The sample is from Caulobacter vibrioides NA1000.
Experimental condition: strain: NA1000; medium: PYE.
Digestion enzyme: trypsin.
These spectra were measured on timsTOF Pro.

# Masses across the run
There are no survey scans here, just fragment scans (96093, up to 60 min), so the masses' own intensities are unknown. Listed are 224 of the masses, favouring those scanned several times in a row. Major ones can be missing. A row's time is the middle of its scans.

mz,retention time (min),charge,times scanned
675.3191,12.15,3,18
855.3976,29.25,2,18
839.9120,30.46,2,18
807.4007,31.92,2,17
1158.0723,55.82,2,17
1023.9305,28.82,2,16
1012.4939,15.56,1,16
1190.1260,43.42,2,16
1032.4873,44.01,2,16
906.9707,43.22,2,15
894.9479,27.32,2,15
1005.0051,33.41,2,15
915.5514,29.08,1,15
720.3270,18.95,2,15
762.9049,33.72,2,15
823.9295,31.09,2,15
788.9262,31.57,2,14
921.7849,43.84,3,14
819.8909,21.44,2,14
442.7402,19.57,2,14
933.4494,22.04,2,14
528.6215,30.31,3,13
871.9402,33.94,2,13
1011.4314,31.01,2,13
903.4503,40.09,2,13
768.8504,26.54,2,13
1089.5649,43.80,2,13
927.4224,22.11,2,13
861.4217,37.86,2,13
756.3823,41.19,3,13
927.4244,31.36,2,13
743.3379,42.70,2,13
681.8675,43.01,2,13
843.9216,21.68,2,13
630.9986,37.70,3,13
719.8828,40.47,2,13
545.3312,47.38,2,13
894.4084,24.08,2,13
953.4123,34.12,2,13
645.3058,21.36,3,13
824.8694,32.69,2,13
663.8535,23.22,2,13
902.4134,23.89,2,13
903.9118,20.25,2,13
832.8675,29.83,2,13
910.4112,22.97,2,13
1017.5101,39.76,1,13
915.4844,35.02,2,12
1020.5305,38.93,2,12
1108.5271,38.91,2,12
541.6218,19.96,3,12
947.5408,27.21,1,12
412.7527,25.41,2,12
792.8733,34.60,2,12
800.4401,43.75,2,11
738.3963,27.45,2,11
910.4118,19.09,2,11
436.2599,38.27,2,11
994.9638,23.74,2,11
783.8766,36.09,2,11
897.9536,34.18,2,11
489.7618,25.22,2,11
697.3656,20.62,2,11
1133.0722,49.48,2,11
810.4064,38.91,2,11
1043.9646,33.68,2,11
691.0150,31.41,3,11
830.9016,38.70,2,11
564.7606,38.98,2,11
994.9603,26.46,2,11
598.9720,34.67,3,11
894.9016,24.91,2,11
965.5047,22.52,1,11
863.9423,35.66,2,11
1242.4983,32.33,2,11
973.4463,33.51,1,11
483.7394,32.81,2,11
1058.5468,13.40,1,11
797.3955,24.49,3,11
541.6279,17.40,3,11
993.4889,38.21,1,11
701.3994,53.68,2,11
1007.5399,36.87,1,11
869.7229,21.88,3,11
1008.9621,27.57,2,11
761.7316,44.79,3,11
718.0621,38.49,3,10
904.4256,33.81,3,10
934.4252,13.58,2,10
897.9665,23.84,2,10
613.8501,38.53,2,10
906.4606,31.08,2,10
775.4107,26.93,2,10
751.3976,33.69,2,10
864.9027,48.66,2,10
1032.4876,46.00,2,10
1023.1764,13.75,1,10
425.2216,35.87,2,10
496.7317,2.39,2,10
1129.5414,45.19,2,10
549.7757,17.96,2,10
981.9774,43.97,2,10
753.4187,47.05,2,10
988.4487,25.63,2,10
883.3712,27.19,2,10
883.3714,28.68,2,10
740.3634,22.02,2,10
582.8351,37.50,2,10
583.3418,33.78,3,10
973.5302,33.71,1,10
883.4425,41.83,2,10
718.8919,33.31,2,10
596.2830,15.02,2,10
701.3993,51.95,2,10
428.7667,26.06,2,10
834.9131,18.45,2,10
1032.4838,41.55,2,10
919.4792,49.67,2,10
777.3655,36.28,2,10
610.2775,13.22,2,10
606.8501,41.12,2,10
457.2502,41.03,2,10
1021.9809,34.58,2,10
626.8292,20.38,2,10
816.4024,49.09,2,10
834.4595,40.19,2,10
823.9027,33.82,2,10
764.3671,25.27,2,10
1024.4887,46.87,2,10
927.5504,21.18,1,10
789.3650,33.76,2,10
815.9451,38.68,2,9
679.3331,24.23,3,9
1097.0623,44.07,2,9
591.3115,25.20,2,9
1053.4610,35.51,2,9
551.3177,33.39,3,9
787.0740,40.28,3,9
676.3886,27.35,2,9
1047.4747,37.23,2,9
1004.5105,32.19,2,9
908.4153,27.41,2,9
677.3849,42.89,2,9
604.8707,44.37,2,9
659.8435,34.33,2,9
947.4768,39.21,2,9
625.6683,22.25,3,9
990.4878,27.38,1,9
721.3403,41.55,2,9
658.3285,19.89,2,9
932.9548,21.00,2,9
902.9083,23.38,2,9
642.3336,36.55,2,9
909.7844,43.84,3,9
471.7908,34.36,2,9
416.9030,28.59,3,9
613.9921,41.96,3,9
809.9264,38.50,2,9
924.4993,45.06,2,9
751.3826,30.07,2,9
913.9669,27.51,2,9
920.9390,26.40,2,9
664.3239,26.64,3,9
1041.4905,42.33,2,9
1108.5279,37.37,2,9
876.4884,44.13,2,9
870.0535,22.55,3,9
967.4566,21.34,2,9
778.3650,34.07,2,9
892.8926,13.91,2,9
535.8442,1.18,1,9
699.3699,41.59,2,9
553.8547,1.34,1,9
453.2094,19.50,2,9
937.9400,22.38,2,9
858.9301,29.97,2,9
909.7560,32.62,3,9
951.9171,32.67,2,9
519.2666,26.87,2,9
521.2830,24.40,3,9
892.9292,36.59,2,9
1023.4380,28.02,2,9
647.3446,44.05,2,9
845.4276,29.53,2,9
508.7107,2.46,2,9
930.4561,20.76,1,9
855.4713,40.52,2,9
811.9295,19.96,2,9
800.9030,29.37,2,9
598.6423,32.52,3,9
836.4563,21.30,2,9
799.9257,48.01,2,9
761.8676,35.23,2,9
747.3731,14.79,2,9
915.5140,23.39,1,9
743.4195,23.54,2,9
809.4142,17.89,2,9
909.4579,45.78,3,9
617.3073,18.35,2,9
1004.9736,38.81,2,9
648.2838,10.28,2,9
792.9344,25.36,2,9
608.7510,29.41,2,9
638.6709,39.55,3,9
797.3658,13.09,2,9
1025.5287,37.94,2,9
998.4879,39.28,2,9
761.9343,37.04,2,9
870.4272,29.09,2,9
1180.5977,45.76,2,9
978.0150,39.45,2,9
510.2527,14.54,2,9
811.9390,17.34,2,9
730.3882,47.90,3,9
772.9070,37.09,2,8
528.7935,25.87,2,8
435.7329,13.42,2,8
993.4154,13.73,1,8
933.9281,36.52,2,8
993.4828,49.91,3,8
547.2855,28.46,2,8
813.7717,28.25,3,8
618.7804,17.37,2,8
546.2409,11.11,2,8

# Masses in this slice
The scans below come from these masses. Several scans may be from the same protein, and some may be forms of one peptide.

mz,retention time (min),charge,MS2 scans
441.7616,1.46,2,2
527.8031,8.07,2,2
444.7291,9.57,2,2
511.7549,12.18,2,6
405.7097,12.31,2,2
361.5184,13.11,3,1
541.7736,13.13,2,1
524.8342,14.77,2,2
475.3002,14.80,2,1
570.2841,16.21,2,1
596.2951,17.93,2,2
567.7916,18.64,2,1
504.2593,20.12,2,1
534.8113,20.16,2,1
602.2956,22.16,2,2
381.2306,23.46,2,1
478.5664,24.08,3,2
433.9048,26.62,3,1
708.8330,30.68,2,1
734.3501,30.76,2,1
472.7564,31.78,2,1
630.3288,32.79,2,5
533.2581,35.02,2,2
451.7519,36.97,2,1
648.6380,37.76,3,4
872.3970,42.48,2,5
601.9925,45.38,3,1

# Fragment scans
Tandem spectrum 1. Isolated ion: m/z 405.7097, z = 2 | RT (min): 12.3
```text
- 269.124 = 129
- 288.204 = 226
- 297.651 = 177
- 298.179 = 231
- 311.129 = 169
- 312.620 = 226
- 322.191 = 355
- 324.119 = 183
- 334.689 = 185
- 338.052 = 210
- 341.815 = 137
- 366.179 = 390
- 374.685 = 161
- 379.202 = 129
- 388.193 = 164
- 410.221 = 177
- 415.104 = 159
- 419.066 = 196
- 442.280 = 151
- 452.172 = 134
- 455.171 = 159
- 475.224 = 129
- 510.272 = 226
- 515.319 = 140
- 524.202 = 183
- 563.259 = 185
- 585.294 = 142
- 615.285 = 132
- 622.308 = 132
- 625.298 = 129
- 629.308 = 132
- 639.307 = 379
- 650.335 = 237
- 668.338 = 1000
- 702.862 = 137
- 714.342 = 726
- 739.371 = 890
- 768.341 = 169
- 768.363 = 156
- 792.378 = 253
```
Putative peptide: AAGTTSFR
Confidence: very likely
Protein: Polyprenyl-phosphate beta-D-glucosyltransferase (CCNA_02983, A0A0H3CC09)
Peak labels: 322.191 [y2]; 510.272 [y4]; 668.338 [y6]; 739.371 [y7]; 297.651 [y5-17^2]; 650.335 [y6-18]

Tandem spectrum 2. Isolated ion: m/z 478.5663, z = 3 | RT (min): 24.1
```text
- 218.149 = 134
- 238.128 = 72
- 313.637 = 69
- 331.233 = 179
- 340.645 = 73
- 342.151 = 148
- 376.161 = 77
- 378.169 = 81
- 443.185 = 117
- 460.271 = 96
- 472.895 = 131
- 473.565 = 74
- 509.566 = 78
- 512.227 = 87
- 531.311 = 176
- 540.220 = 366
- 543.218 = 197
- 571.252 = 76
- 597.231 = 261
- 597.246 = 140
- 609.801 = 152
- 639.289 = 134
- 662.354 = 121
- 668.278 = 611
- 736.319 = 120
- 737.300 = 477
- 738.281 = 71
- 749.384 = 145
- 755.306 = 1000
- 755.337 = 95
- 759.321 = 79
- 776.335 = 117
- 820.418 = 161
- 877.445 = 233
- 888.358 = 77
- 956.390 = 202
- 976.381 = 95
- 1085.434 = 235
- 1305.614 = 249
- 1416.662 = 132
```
Putative peptide: QSGFHGASMAEIAK
Confidence: near certain
Protein: Transcriptional regulator TipR (tipR, A0A0H3C6G9)
Peak labels: 218.149 [y2]; 331.233 [y3]; 460.271 [y4]; 531.311 [y5]; 662.354 [y6]; 749.384 [y7]; 820.418 [y8]; 877.445 [y9]; 609.801 [y12^2]; 1305.614 [y13]; 540.220 [b5-17]; 597.246 [b6-17]; 668.278 [b7-17]; 755.306 [b8-17]; 443.185 [b9-18^2]; 956.390 [b10-18]; 1085.434 [b11-18]; 543.218 [b11-18^2]; 472.895 [prec-17^3]

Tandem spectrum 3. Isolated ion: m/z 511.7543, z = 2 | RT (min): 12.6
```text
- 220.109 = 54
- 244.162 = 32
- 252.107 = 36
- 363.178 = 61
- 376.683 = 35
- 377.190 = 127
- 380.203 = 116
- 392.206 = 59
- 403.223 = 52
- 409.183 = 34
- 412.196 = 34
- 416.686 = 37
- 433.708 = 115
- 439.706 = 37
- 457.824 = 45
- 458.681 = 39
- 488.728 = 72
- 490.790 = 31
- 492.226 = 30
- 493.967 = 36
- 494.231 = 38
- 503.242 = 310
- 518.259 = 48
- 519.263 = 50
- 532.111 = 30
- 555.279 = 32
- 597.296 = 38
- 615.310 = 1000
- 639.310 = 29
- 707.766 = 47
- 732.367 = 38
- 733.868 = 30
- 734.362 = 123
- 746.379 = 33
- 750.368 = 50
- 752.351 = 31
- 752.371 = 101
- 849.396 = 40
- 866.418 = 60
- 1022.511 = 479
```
Putative peptide: GVNHPDLDR
Confidence: near certain
Protein: Transcriptional regulator TipR (tipR, A0A0H3C6G9)
Peak labels: 403.223 [y3]; 518.259 [y4]; 615.310 [y5]; 752.371 [y6]; 376.683 [y6^2]; 866.418 [y7]; 433.708 [y7^2]; 597.296 [y5-18]; 734.362 [y6-18]; 849.396 [y7-17]; 503.242 [prec-17^2]; 252.107 [int. NH]

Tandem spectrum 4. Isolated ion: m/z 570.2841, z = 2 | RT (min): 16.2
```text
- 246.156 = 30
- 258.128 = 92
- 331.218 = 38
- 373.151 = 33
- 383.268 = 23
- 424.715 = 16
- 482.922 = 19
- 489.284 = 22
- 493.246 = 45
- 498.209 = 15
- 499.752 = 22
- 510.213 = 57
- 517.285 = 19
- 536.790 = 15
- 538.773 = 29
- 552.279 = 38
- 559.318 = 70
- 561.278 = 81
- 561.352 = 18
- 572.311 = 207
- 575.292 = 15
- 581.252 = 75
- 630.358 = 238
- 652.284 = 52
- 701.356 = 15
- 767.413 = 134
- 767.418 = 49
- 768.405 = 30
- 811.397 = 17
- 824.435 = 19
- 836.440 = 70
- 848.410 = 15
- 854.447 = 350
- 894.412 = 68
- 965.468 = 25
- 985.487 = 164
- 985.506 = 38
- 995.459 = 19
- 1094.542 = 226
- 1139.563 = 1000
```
Putative peptide: [Carbamidomethyl]-PMSHAALEAR
Confidence: likely
Protein: BolA-related transcriptional regulator (CCNA_02589, A0A0H3CCI0), if the peptide is right
Peak labels: 246.156 [y2]; 559.318 [y5]; 630.358 [y6]; 767.418 [y7]; 854.447 [y8]; 985.487 [y9]; 493.246 [y9^2]; 373.151 [b3]; 510.213 [b4]; 581.252 [b5]; 652.284 [b6]; 894.412 [b8]; 836.440 [y8-18]; 258.128 [a2]; 561.278 [prec-18^2]; 1139.563 [prec]

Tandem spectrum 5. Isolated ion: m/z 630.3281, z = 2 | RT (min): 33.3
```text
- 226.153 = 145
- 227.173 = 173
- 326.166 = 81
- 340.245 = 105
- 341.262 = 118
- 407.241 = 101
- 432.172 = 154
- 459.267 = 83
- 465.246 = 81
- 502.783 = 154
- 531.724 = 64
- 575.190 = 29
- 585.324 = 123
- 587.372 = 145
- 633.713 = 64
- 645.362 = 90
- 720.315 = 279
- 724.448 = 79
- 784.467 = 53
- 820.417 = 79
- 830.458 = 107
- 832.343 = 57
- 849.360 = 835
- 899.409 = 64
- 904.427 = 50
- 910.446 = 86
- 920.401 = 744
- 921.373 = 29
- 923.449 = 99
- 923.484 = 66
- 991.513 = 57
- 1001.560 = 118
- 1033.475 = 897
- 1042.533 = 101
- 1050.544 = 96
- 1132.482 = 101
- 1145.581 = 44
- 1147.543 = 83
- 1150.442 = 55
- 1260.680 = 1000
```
Putative peptide: ILLAEDDDSLR
Confidence: very likely
Protein: Two-component receiver protein CpdR (cpdR, A0A0H3C5J9)
Peak labels: 720.315 [y6]; 849.360 [y7]; 920.401 [y8]; 1033.475 [y9]; 227.173 [b2]; 832.343 [y7-17]

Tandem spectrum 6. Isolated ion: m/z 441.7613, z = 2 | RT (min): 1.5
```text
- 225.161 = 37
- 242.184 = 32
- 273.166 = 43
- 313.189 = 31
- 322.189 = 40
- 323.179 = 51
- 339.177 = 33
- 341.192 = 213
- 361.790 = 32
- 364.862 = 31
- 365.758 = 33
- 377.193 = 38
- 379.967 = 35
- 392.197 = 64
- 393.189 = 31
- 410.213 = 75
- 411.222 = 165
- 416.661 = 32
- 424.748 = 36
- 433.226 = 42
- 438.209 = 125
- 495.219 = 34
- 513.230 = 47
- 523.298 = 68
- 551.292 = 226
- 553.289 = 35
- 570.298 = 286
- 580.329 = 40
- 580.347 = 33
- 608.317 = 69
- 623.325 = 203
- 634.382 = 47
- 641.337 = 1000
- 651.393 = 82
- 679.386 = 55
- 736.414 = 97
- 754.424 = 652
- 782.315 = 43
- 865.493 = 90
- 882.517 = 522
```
Putative peptide: KLAASAHGK
Confidence: near certain
Protein: Cell cycle transcriptional regulator CtrA (ctrA, B8H358)
Peak labels: 341.192 [y3]; 570.298 [y6]; 641.337 [y7]; 754.424 [y8]; 242.184 [b2]; 679.386 [b7]; 736.414 [b8]; 623.325 [y7-18]; 225.161 [b2-17]; 651.393 [a7]; 882.517 [prec]

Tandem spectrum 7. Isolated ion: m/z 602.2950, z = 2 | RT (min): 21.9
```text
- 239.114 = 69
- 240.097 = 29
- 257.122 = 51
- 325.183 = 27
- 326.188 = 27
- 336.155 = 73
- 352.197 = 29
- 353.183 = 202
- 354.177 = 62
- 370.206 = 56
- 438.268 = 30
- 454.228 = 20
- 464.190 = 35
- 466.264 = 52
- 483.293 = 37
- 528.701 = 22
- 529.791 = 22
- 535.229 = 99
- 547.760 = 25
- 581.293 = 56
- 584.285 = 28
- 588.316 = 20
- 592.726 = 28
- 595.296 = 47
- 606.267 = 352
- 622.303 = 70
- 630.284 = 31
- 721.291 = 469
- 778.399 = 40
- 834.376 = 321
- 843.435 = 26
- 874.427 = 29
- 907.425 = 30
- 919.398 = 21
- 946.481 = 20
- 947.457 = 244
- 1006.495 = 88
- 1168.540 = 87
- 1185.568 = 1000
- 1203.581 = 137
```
Putative peptide: QQILDAAC[Carbamidomethyl]ER
Confidence: near certain
Protein: Transcriptional regulator TipR (tipR, A0A0H3C6G9)
Peak labels: 464.190 [y3]; 535.229 [y4]; 606.267 [y5]; 721.291 [y6]; 834.376 [y7]; 947.457 [y8]; 257.122 [b2]; 370.206 [b3]; 483.293 [b4]; 239.114 [b2-18]; 240.097 [b2-17]; 352.197 [b3-18]; 353.183 [b3-17]; 466.264 [b4-17]; 581.293 [b5-17]; 1203.581 [prec]

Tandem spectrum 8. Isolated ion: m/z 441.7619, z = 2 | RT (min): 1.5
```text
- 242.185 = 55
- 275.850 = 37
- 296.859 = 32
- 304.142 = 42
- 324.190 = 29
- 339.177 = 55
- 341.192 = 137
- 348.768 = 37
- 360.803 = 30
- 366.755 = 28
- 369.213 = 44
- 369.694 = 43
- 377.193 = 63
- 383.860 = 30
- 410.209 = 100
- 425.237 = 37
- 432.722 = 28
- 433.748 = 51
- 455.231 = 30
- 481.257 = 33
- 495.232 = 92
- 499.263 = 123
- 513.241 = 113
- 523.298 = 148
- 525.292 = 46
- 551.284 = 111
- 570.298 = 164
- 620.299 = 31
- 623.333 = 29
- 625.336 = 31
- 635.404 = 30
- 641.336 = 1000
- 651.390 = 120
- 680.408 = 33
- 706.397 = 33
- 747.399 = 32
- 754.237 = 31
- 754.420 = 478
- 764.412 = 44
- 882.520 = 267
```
The same precursor as scan 6 and at about the same time. Recurring here: that scan's b2, y3, y6, y7 and y8.
Putative peptide: KLAASAHGK
Confidence: near certain
Protein: Cell cycle transcriptional regulator CtrA (ctrA, B8H358)
Peak labels: 341.192 [y3]; 499.263 [y5]; 570.298 [y6]; 641.336 [y7]; 754.420 [y8]; 242.185 [b2]; 882.520 [prec]

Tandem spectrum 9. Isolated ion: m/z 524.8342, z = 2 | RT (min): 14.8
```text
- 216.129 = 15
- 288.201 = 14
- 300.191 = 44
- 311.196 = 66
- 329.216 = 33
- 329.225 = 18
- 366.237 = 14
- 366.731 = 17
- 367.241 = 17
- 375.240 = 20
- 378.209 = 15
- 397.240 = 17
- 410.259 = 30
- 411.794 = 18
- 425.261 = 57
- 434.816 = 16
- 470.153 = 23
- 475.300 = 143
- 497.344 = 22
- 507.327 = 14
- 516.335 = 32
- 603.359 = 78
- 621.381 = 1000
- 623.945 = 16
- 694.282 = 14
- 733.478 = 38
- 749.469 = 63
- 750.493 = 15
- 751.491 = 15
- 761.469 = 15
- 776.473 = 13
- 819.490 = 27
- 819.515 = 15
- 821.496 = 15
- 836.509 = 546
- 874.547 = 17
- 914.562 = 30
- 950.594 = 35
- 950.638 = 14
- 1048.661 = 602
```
Putative peptide: VLSKPVHLR
Confidence: near certain
Protein: Two-component receiver protein CpdR (cpdR, A0A0H3C5J9)
Peak labels: 288.201 [y2]; 425.261 [y3]; 621.381 [y5]; 311.196 [y5^2]; 749.469 [y6]; 375.240 [y6^2]; 836.509 [y7]; 475.300 [y8^2]; 300.191 [b3]; 761.469 [b7]; 874.547 [b8]; 366.731 [y6-17^2]; 507.327 [b5-18]; 1048.661 [prec]; 329.216 [int. LSK]

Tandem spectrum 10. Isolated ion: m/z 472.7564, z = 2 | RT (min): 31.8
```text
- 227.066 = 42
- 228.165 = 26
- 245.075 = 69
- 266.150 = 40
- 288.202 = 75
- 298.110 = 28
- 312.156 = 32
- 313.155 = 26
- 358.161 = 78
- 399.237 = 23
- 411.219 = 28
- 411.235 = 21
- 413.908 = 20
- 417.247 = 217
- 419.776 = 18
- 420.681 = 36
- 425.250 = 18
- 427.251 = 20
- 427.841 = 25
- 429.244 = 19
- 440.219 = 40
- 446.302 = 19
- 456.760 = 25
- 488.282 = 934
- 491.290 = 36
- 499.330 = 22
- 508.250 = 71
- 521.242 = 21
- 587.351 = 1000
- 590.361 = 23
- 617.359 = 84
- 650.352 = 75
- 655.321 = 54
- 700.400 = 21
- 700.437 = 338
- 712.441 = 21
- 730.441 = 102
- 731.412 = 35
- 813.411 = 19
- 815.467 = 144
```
Putative peptide: EDIVAELR
Confidence: near certain
Protein: Uncharacterized protein (CCNA_03063, A0A0H3CAN2)
Peak labels: 288.202 [y2]; 417.247 [y3]; 488.282 [y4]; 587.351 [y5]; 700.437 [y6]; 815.467 [y7]; 245.075 [b2]; 358.161 [b3]; 399.237 [y3-18]; 227.066 [b2-18]

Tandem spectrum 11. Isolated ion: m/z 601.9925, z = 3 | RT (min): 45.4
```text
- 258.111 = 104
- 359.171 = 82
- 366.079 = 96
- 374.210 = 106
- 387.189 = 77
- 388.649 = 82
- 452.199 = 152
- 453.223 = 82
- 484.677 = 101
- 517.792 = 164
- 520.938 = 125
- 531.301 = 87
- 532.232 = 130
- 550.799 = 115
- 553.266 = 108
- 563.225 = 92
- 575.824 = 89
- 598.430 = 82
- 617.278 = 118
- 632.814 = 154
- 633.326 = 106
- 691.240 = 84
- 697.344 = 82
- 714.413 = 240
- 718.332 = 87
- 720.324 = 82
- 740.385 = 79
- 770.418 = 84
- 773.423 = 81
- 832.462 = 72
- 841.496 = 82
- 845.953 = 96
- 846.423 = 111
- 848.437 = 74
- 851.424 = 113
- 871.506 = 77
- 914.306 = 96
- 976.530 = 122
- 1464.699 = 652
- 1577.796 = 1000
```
Putative peptide: ILLAEDDDSLRGFLAR
Confidence: very likely
Protein: Two-component receiver protein CpdR (cpdR, A0A0H3C5J9)
Peak labels: 517.792 [y9^2]; 632.814 [y11^2]; 697.344 [y12^2]; 1464.699 [y13]; 1577.796 [y14]; 845.953 [y15^2]

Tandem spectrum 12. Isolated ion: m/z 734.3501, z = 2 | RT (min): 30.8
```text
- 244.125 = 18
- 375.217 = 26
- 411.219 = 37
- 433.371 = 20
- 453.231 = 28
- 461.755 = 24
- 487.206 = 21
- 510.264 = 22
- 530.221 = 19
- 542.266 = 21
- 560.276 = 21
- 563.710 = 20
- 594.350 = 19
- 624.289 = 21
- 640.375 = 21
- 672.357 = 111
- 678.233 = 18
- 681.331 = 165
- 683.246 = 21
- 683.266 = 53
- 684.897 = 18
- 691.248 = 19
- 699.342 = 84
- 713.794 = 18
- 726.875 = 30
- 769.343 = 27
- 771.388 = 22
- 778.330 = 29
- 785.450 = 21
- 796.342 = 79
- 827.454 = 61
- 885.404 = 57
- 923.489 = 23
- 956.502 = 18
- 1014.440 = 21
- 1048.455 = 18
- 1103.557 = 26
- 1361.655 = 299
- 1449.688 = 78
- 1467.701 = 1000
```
Putative peptide: DSIDDHLPEAIDK
Confidence: very likely
Protein: Transcriptional regulator TipR (tipR, A0A0H3C6G9)
Peak labels: 375.217 [y3]; 672.357 [y6]; 785.450 [y7]; 461.755 [y8^2]; 683.266 [b6]; 796.342 [b7]; 244.125 [y2-18]; 453.231 [y8-17^2]; 510.264 [y9-18^2]; 778.330 [b7-18]; 1467.701 [prec]

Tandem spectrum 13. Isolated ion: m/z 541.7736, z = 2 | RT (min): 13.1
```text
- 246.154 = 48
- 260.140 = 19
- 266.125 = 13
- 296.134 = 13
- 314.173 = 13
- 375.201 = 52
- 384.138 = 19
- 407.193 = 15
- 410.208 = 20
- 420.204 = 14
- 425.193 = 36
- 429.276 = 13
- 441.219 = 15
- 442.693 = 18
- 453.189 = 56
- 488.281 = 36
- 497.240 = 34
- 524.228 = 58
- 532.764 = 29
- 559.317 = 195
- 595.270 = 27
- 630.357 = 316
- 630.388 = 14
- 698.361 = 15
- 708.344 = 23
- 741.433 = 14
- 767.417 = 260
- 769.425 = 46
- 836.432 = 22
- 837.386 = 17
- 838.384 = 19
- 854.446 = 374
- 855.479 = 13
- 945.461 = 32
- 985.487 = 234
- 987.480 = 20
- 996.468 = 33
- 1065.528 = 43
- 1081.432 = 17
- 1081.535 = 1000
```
Putative peptide: PMSHAALEAR
Confidence: near certain
Protein: BolA-related transcriptional regulator (CCNA_02589, A0A0H3CCI0)
Peak labels: 246.154 [y2]; 375.201 [y3]; 488.281 [y4]; 559.317 [y5]; 630.357 [y6]; 767.417 [y7]; 854.446 [y8]; 985.487 [y9]; 453.189 [b4]; 524.228 [b5]; 595.270 [b6]; 708.344 [b7]; 837.386 [b8]; 836.432 [y8-18]; 425.193 [a4]; 532.764 [prec-18^2]; 296.134 [int. SHA]; 314.173 [int. ALE]

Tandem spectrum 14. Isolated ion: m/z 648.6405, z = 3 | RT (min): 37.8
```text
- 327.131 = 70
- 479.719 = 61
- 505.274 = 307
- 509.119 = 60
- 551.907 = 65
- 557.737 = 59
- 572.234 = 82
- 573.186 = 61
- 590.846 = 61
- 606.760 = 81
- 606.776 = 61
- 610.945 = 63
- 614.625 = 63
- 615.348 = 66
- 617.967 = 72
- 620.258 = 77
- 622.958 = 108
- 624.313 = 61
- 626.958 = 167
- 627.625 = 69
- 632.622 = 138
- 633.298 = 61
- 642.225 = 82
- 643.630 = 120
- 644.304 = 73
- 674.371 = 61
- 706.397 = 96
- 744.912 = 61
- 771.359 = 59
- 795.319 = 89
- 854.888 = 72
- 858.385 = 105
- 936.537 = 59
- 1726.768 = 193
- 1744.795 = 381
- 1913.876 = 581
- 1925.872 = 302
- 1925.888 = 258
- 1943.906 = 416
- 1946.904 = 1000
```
Putative peptide: no peptide assigned

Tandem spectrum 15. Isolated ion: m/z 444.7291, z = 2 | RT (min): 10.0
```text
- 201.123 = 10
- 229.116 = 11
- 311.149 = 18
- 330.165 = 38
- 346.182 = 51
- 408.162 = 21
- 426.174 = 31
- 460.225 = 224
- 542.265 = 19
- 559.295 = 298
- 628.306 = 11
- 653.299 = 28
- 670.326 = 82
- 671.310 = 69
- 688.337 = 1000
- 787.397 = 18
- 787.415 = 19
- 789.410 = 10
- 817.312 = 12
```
Putative peptide: TVEVNGNR
Confidence: near certain
Protein: Cell cycle transcriptional regulator CtrA (ctrA, B8H358)
Peak labels: 346.182 [y3]; 460.225 [y4]; 559.295 [y5]; 688.337 [y6]; 787.397 [y7]; 201.123 [b2]; 330.165 [b3]; 542.265 [y5-17]; 670.326 [y6-18]; 671.310 [y6-17]; 229.116 [int. VE]

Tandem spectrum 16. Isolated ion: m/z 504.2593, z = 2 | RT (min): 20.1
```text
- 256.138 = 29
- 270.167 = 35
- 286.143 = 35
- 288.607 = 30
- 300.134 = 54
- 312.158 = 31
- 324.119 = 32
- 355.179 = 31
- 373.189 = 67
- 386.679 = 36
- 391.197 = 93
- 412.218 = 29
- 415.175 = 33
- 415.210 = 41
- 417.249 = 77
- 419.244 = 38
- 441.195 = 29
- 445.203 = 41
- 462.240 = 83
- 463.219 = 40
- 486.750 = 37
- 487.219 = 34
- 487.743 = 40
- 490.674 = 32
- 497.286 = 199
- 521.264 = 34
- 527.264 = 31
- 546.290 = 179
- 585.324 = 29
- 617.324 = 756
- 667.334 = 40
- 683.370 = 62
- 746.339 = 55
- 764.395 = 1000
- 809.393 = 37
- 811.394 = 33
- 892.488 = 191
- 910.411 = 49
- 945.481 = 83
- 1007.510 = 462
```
Putative peptide: DKFAELER
Confidence: near certain
Protein: Transcriptional regulator TipR (tipR, A0A0H3C6G9)
Peak labels: 417.249 [y3]; 546.290 [y4]; 617.324 [y5]; 764.395 [y6]; 892.488 [y7]; 391.197 [b3]; 462.240 [b4]; 373.189 [b3-18]; 445.203 [b4-17]

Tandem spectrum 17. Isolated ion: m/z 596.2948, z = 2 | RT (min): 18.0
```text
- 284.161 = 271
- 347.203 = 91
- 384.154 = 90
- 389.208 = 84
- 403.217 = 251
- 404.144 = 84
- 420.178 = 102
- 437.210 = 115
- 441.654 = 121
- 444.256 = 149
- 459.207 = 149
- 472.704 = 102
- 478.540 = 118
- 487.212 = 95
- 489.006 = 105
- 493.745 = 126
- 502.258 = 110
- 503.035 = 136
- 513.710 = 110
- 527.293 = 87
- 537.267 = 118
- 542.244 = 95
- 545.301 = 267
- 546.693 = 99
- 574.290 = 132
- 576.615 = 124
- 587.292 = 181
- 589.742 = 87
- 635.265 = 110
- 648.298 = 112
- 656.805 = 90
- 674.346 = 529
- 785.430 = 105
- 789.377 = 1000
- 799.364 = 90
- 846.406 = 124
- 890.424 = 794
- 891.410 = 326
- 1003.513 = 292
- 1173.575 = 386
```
Putative peptide: TSITDETPTAR
Confidence: near certain
Protein: Transcriptional regulator TipR (tipR, A0A0H3C6G9)
Peak labels: 347.203 [y3]; 444.256 [y4]; 545.301 [y5]; 674.346 [y6]; 789.377 [y7]; 890.424 [y8]; 1003.513 [y9]; 502.258 [y9^2]; 403.217 [b4]; 527.293 [y5-18]; 437.210 [y8-17^2]; 493.745 [y9-17^2]; 537.267 [y10-17^2]; 284.161 [b3-18]; 587.292 [prec-18^2]; 459.207 [int. ITDE]

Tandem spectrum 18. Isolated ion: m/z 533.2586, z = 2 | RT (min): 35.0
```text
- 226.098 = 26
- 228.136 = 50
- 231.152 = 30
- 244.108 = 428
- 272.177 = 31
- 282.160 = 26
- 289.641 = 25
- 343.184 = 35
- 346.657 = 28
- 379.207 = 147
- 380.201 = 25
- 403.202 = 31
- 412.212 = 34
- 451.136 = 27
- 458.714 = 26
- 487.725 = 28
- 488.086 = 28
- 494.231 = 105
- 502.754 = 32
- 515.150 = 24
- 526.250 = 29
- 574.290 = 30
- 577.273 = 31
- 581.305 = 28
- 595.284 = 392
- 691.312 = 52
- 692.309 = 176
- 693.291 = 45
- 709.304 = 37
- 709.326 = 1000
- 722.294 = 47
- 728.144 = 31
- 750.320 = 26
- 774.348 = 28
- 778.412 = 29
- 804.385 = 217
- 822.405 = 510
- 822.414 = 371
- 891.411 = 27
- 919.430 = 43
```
Putative peptide: GWINTDGFR
Confidence: near certain
Protein: Uncharacterized protein (CCNA_03063, A0A0H3CAN2)
Peak labels: 379.207 [y3]; 494.231 [y4]; 595.284 [y5]; 709.326 [y6]; 822.414 [y7]; 244.108 [b2]; 891.411 [b8]; 577.273 [y5-18]; 691.312 [y6-18]; 692.309 [y6-17]; 346.657 [y6-17^2]; 804.385 [y7-18]; 403.202 [y7-17^2]; 226.098 [b2-18]; 228.136 [int. IN]

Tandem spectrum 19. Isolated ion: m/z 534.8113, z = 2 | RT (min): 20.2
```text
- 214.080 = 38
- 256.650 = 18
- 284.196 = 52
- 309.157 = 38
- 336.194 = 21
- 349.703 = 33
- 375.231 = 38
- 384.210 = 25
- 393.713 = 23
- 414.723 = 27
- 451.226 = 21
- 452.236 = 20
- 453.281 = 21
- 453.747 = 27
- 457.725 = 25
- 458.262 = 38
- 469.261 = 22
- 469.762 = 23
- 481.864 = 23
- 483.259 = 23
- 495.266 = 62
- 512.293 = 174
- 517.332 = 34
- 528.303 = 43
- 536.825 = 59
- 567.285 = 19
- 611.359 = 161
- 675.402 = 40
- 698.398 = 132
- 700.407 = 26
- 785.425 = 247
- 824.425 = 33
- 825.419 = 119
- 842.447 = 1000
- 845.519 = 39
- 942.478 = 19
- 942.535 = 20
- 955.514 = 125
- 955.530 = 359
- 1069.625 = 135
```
Putative peptide: LLGSSVHVTR
Confidence: near certain
Protein: Toxin RelE1 (relE1, Q9AA09)
Peak labels: 375.231 [y3]; 512.293 [y4]; 611.359 [y5]; 698.398 [y6]; 349.703 [y6^2]; 785.425 [y7]; 842.447 [y8]; 955.530 [y9]; 284.196 [b3]; 458.262 [b5]; 495.266 [y4-17]; 384.210 [y7-18^2]; 824.425 [y8-18]; 825.419 [y8-17]; 469.261 [y9-18^2]; 469.762 [y9-17^2]

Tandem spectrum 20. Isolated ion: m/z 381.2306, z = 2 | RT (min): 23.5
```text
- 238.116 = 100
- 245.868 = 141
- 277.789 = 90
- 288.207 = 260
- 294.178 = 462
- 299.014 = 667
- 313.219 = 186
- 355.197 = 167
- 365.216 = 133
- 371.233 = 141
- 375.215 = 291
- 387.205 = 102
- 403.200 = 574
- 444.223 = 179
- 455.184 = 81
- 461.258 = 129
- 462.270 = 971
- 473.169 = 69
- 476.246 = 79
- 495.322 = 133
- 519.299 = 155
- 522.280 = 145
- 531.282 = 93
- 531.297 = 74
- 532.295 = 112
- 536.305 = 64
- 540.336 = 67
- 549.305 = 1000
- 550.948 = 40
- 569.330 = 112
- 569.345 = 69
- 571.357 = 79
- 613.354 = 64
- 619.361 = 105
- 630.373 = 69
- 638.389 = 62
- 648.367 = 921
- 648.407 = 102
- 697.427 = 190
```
Putative peptide: IVSPAFK
Confidence: near certain
Protein: BolA-related transcriptional regulator (CCNA_02589, A0A0H3CCI0)
Peak labels: 294.178 [y2]; 365.216 [y3]; 462.270 [y4]; 549.305 [y5]; 648.367 [y6]; 531.297 [y5-18]; 355.197 [int. VSPA]

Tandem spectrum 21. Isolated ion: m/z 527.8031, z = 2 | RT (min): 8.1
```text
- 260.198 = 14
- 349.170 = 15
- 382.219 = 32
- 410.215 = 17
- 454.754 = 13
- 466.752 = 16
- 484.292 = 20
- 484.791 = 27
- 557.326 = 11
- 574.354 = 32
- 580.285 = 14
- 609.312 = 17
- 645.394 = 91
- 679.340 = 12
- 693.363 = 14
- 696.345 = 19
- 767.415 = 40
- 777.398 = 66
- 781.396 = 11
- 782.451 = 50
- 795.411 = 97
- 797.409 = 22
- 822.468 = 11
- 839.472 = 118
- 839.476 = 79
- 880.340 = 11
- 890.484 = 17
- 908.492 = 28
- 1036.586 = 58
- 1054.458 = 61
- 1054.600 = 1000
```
Putative peptide: SKGHAQSVIK
Confidence: near certain
Protein: Cell cycle transcriptional regulator CtrA (ctrA, B8H358)
Peak labels: 260.198 [y2]; 574.354 [y5]; 645.394 [y6]; 782.451 [y7]; 839.472 [y8]; 484.292 [y9^2]; 410.215 [b4]; 609.312 [b6]; 696.345 [b7]; 795.411 [b8]; 908.492 [b9]; 454.754 [b9^2]; 557.326 [y5-17]; 777.398 [b8-18]; 890.484 [b9-18]; 382.219 [a4]; 767.415 [a8]; 1054.600 [prec]

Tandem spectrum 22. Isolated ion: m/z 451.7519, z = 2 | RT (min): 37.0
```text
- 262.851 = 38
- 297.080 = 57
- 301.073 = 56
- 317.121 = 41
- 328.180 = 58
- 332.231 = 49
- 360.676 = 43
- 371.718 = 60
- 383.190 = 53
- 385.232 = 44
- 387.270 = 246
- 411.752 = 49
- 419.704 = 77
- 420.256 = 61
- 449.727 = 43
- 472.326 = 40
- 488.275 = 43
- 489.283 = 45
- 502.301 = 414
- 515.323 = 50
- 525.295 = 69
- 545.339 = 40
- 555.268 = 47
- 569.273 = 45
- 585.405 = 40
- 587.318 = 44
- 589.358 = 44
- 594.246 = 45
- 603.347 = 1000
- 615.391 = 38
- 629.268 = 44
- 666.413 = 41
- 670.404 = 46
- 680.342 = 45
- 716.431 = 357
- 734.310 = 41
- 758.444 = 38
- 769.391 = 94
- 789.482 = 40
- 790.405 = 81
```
Putative peptide: DALTDVLR
Confidence: very likely
Protein: Transcriptional regulator TipR (tipR, A0A0H3C6G9)
Peak labels: 387.270 [y3]; 502.301 [y4]; 603.347 [y5]; 716.431 [y6]; 385.232 [y7-18^2]; 383.190 [b4-18]

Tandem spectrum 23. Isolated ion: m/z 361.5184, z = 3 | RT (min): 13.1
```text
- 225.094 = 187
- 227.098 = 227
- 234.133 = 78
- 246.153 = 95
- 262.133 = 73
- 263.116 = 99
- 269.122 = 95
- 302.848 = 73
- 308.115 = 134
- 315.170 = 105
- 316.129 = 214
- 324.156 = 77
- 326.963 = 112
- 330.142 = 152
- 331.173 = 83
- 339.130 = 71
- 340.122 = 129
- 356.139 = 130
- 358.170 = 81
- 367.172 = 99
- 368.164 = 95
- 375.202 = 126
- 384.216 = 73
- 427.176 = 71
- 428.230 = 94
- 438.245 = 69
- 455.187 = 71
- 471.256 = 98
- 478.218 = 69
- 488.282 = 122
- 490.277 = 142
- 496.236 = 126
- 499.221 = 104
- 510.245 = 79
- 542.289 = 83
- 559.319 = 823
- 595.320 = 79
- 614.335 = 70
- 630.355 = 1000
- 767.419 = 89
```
Same neutral mass as scan 13, in a different charge state and at about the same time. The peaks in common include scan 13's y2, y3, y4, y5, y6 and y7.
Putative peptide: PMSHAALEAR
Confidence: near certain
Protein: BolA-related transcriptional regulator (CCNA_02589, A0A0H3CCI0)
Peak labels: 246.153 [y2]; 375.202 [y3]; 488.282 [y4]; 559.319 [y5]; 630.355 [y6]; 767.419 [y7]; 384.216 [y7^2]; 316.129 [b3]; 227.098 [b4^2]; 358.170 [y3-17]; 471.256 [y4-17]; 542.289 [y5-17]; 356.139 [int. MSH]; 367.172 [int. SHAA]; 427.176 [int. MSHA]

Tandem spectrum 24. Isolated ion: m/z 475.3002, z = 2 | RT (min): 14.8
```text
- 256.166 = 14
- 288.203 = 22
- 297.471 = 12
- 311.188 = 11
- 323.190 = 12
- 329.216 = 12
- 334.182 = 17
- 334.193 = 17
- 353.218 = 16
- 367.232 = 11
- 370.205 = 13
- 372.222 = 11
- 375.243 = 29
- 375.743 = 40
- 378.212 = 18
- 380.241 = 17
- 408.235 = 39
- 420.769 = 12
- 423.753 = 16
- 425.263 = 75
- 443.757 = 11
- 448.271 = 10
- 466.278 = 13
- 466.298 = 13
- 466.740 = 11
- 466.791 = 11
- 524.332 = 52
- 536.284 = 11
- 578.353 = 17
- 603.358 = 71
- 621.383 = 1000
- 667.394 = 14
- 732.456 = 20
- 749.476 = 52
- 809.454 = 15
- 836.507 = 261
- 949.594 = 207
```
Relative to scan 9, this peptide measures about 99.07 Da lighter. The peaks in common include scan 9's y2, y3, y5, y6, y6^2 and y7.
Putative peptide: LSKPVHLR
Confidence: near certain
Protein: Two-component receiver protein CpdR (cpdR, A0A0H3C5J9)
Peak labels: 288.203 [y2]; 425.263 [y3]; 524.332 [y4]; 621.383 [y5]; 749.476 [y6]; 375.243 [y6^2]; 836.507 [y7]; 329.216 [b3]; 408.235 [y3-17]; 732.456 [y6-17]; 323.190 [b6-17^2]; 466.298 [prec-18^2]; 466.791 [prec-17^2]; 949.594 [prec]

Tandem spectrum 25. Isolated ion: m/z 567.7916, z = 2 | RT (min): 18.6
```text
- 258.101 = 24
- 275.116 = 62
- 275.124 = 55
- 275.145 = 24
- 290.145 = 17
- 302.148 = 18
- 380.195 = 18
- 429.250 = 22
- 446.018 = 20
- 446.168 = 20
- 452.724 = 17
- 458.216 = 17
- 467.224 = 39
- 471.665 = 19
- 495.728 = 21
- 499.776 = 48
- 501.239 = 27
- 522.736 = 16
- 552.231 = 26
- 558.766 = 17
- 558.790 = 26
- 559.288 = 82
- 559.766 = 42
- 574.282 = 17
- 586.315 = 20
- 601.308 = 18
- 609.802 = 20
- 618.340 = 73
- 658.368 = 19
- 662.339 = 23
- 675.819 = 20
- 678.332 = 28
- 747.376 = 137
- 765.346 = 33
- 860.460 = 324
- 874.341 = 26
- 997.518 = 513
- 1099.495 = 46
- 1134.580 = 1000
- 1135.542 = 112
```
Putative peptide: HHIETVWGR
Confidence: near certain
Protein: Cell cycle transcriptional regulator CtrA (ctrA, B8H358)
Peak labels: 618.340 [y5]; 747.376 [y6]; 860.460 [y7]; 997.518 [y8]; 275.124 [b2]; 601.308 [y5-17]; 558.790 [prec-18^2]; 1134.580 [prec]; 380.195 [int. HIE]

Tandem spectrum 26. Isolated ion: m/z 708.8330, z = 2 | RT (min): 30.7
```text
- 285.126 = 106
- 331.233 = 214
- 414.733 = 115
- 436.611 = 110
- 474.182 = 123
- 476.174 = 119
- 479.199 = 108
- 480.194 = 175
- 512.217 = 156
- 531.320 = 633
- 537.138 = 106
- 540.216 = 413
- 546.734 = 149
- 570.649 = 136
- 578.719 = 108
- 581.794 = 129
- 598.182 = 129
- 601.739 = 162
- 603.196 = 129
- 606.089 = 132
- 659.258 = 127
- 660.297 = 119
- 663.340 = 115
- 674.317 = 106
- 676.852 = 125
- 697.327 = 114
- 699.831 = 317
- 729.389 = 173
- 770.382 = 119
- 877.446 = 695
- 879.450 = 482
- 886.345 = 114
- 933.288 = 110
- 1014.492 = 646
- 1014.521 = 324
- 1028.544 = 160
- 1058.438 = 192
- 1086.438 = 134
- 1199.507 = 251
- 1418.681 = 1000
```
Compared with scan 2, the neutral mass is about 17.03 Da lighter. The peaks in common include that scan's y3, y5 and y9.
Putative peptide: [Gln->pyro-Glu]-QSGFHGASMAEIAK
Confidence: very likely
Protein: Transcriptional regulator TipR (tipR, A0A0H3C6G9)
Peak labels: 331.233 [y3]; 531.320 [y5]; 877.446 [y9]; 1014.492 [y10]; 540.216 [b5]; 886.345 [b9]; 479.199 [b10^2]; 1086.438 [b11]; 1199.507 [b12]; 1058.438 [a11]; 699.831 [prec-18^2]

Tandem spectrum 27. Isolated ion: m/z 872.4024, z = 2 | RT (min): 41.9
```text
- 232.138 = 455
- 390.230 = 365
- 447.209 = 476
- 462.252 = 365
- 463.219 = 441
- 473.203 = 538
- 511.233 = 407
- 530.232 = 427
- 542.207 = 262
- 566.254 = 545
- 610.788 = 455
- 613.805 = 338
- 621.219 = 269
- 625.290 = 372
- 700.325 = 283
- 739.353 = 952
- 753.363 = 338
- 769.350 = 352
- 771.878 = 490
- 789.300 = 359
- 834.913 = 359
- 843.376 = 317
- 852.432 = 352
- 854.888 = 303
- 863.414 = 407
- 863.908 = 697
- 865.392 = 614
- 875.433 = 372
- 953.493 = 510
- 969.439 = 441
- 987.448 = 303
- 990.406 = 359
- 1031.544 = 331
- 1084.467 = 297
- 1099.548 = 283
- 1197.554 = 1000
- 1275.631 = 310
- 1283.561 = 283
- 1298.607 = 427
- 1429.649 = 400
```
Putative peptide: SNLMTDETLNYMVGR
Confidence: near certain
Protein: Hydrolase (CCNA_03417, A0A0H3CEV7)
Peak labels: 232.138 [y2]; 462.252 [y4]; 739.353 [y6]; 852.432 [y7]; 953.493 [y8]; 1197.554 [y10]; 1298.607 [y11]; 1429.649 [y12]; 771.878 [y13^2]; 530.232 [b5-17]; 987.448 [b9-18]; 863.414 [prec-18^2]; 863.908 [prec-17^2]

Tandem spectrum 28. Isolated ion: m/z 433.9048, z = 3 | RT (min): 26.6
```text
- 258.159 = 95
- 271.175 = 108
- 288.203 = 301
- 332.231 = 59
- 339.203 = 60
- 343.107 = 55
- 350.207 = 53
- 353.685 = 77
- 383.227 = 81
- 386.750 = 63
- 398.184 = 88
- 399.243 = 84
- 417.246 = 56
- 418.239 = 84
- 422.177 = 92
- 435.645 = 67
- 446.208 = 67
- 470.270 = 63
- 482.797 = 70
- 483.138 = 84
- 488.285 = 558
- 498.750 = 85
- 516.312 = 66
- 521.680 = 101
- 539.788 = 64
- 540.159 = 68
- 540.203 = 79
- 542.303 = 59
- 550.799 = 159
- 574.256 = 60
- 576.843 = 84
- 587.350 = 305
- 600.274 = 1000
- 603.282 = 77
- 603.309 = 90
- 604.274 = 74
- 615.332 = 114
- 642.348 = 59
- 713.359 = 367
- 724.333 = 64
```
Against scan 10, the neutral mass is about 355.19 Da heavier. Recurring here: that scan's y2, y3, y4 and y5. Moved by the same mass: scan 10's b2 to 600.274 (b5 here), b3 to 713.359 (b6 here).
Putative peptide: AQREDIVAELR
Confidence: near certain
Protein: Uncharacterized protein (CCNA_03063, A0A0H3CAN2)
Peak labels: 288.203 [y2]; 417.246 [y3]; 488.285 [y4]; 587.350 [y5]; 600.274 [b5]; 713.359 [b6]; 271.175 [y2-17]; 470.270 [y4-18]

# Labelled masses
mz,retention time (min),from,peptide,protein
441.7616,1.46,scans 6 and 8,KLAASAHGK,ctrA
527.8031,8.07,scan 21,SKGHAQSVIK,ctrA
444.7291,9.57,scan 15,TVEVNGNR,ctrA
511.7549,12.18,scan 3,GVNHPDLDR,tipR
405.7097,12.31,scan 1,AAGTTSFR,Polyprenyl-phosphate beta-D-glucosyltransferase (A0A0H3CC09)
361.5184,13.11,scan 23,PMSHAALEAR,BolA-related transcriptional regulator (A0A0H3CCI0)
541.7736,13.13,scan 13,PMSHAALEAR,BolA-related transcriptional regulator (A0A0H3CCI0)
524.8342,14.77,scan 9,VLSKPVHLR,cpdR
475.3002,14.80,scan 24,LSKPVHLR,cpdR
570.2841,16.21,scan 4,[Carbamidomethyl]-PMSHAALEAR (uncertain),"BolA-related transcriptional regulator (A0A0H3CCI0), if the peptide is right"
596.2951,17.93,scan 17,TSITDETPTAR,tipR
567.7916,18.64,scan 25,HHIETVWGR,ctrA
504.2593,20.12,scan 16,DKFAELER,tipR
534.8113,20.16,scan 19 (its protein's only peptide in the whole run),LLGSSVHVTR,relE1 (rests on one peptide)
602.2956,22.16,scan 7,QQILDAAC[Carbamidomethyl]ER,tipR
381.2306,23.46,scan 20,IVSPAFK,BolA-related transcriptional regulator (A0A0H3CCI0)
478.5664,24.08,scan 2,QSGFHGASMAEIAK,tipR
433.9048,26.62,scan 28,AQREDIVAELR,Uncharacterized protein (A0A0H3CAN2)
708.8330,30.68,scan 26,[Gln->pyro-Glu]-QSGFHGASMAEIAK,tipR
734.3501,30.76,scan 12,DSIDDHLPEAIDK,tipR
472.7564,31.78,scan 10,EDIVAELR,Uncharacterized protein (A0A0H3CAN2)
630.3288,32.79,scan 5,ILLAEDDDSLR,cpdR
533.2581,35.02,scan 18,GWINTDGFR,Uncharacterized protein (A0A0H3CAN2)
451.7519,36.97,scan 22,DALTDVLR,tipR
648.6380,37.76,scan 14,unassigned,-
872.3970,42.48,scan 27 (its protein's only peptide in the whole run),SNLMTDETLNYMVGR,Hydrolase (A0A0H3CEV7) (rests on one peptide)
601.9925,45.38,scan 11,ILLAEDDDSLRGFLAR,cpdR

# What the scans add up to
- Scans 2, 3, 7, 12, 16, 17, 22 and 26: 7 peptides of Transcriptional regulator TipR (tipR, A0A0H3C6G9). These scans cover residues 5-15, 23-32, 35-48, 81-88, 95-107 and 180-196 of its 204 residues.
- Scans 5, 9, 11 and 24: 4 peptides of Two-component receiver protein CpdR (cpdR, A0A0H3C5J9). These scans cover residues 4-19 and 98-106 of its 118 residues.
- Scans 6, 8, 15, 21 and 25: 4 peptides of Cell cycle transcriptional regulator CtrA (ctrA, B8H358). These scans cover residues 119-128, 140-147 and 200-217 of its 231 residues.
- Scans 10, 18 and 28: 3 peptides of Uncharacterized protein (CCNA_03063, A0A0H3CAN2). These scans cover residues 61-71 and 187-195 of its 365 residues.
- Scans 13, 20 and 23: 2 peptides of BolA-related transcriptional regulator (CCNA_02589, A0A0H3CCI0). These scans cover residues 2-11 and 37-43 of its 78 residues. Scan 4 may belong here too.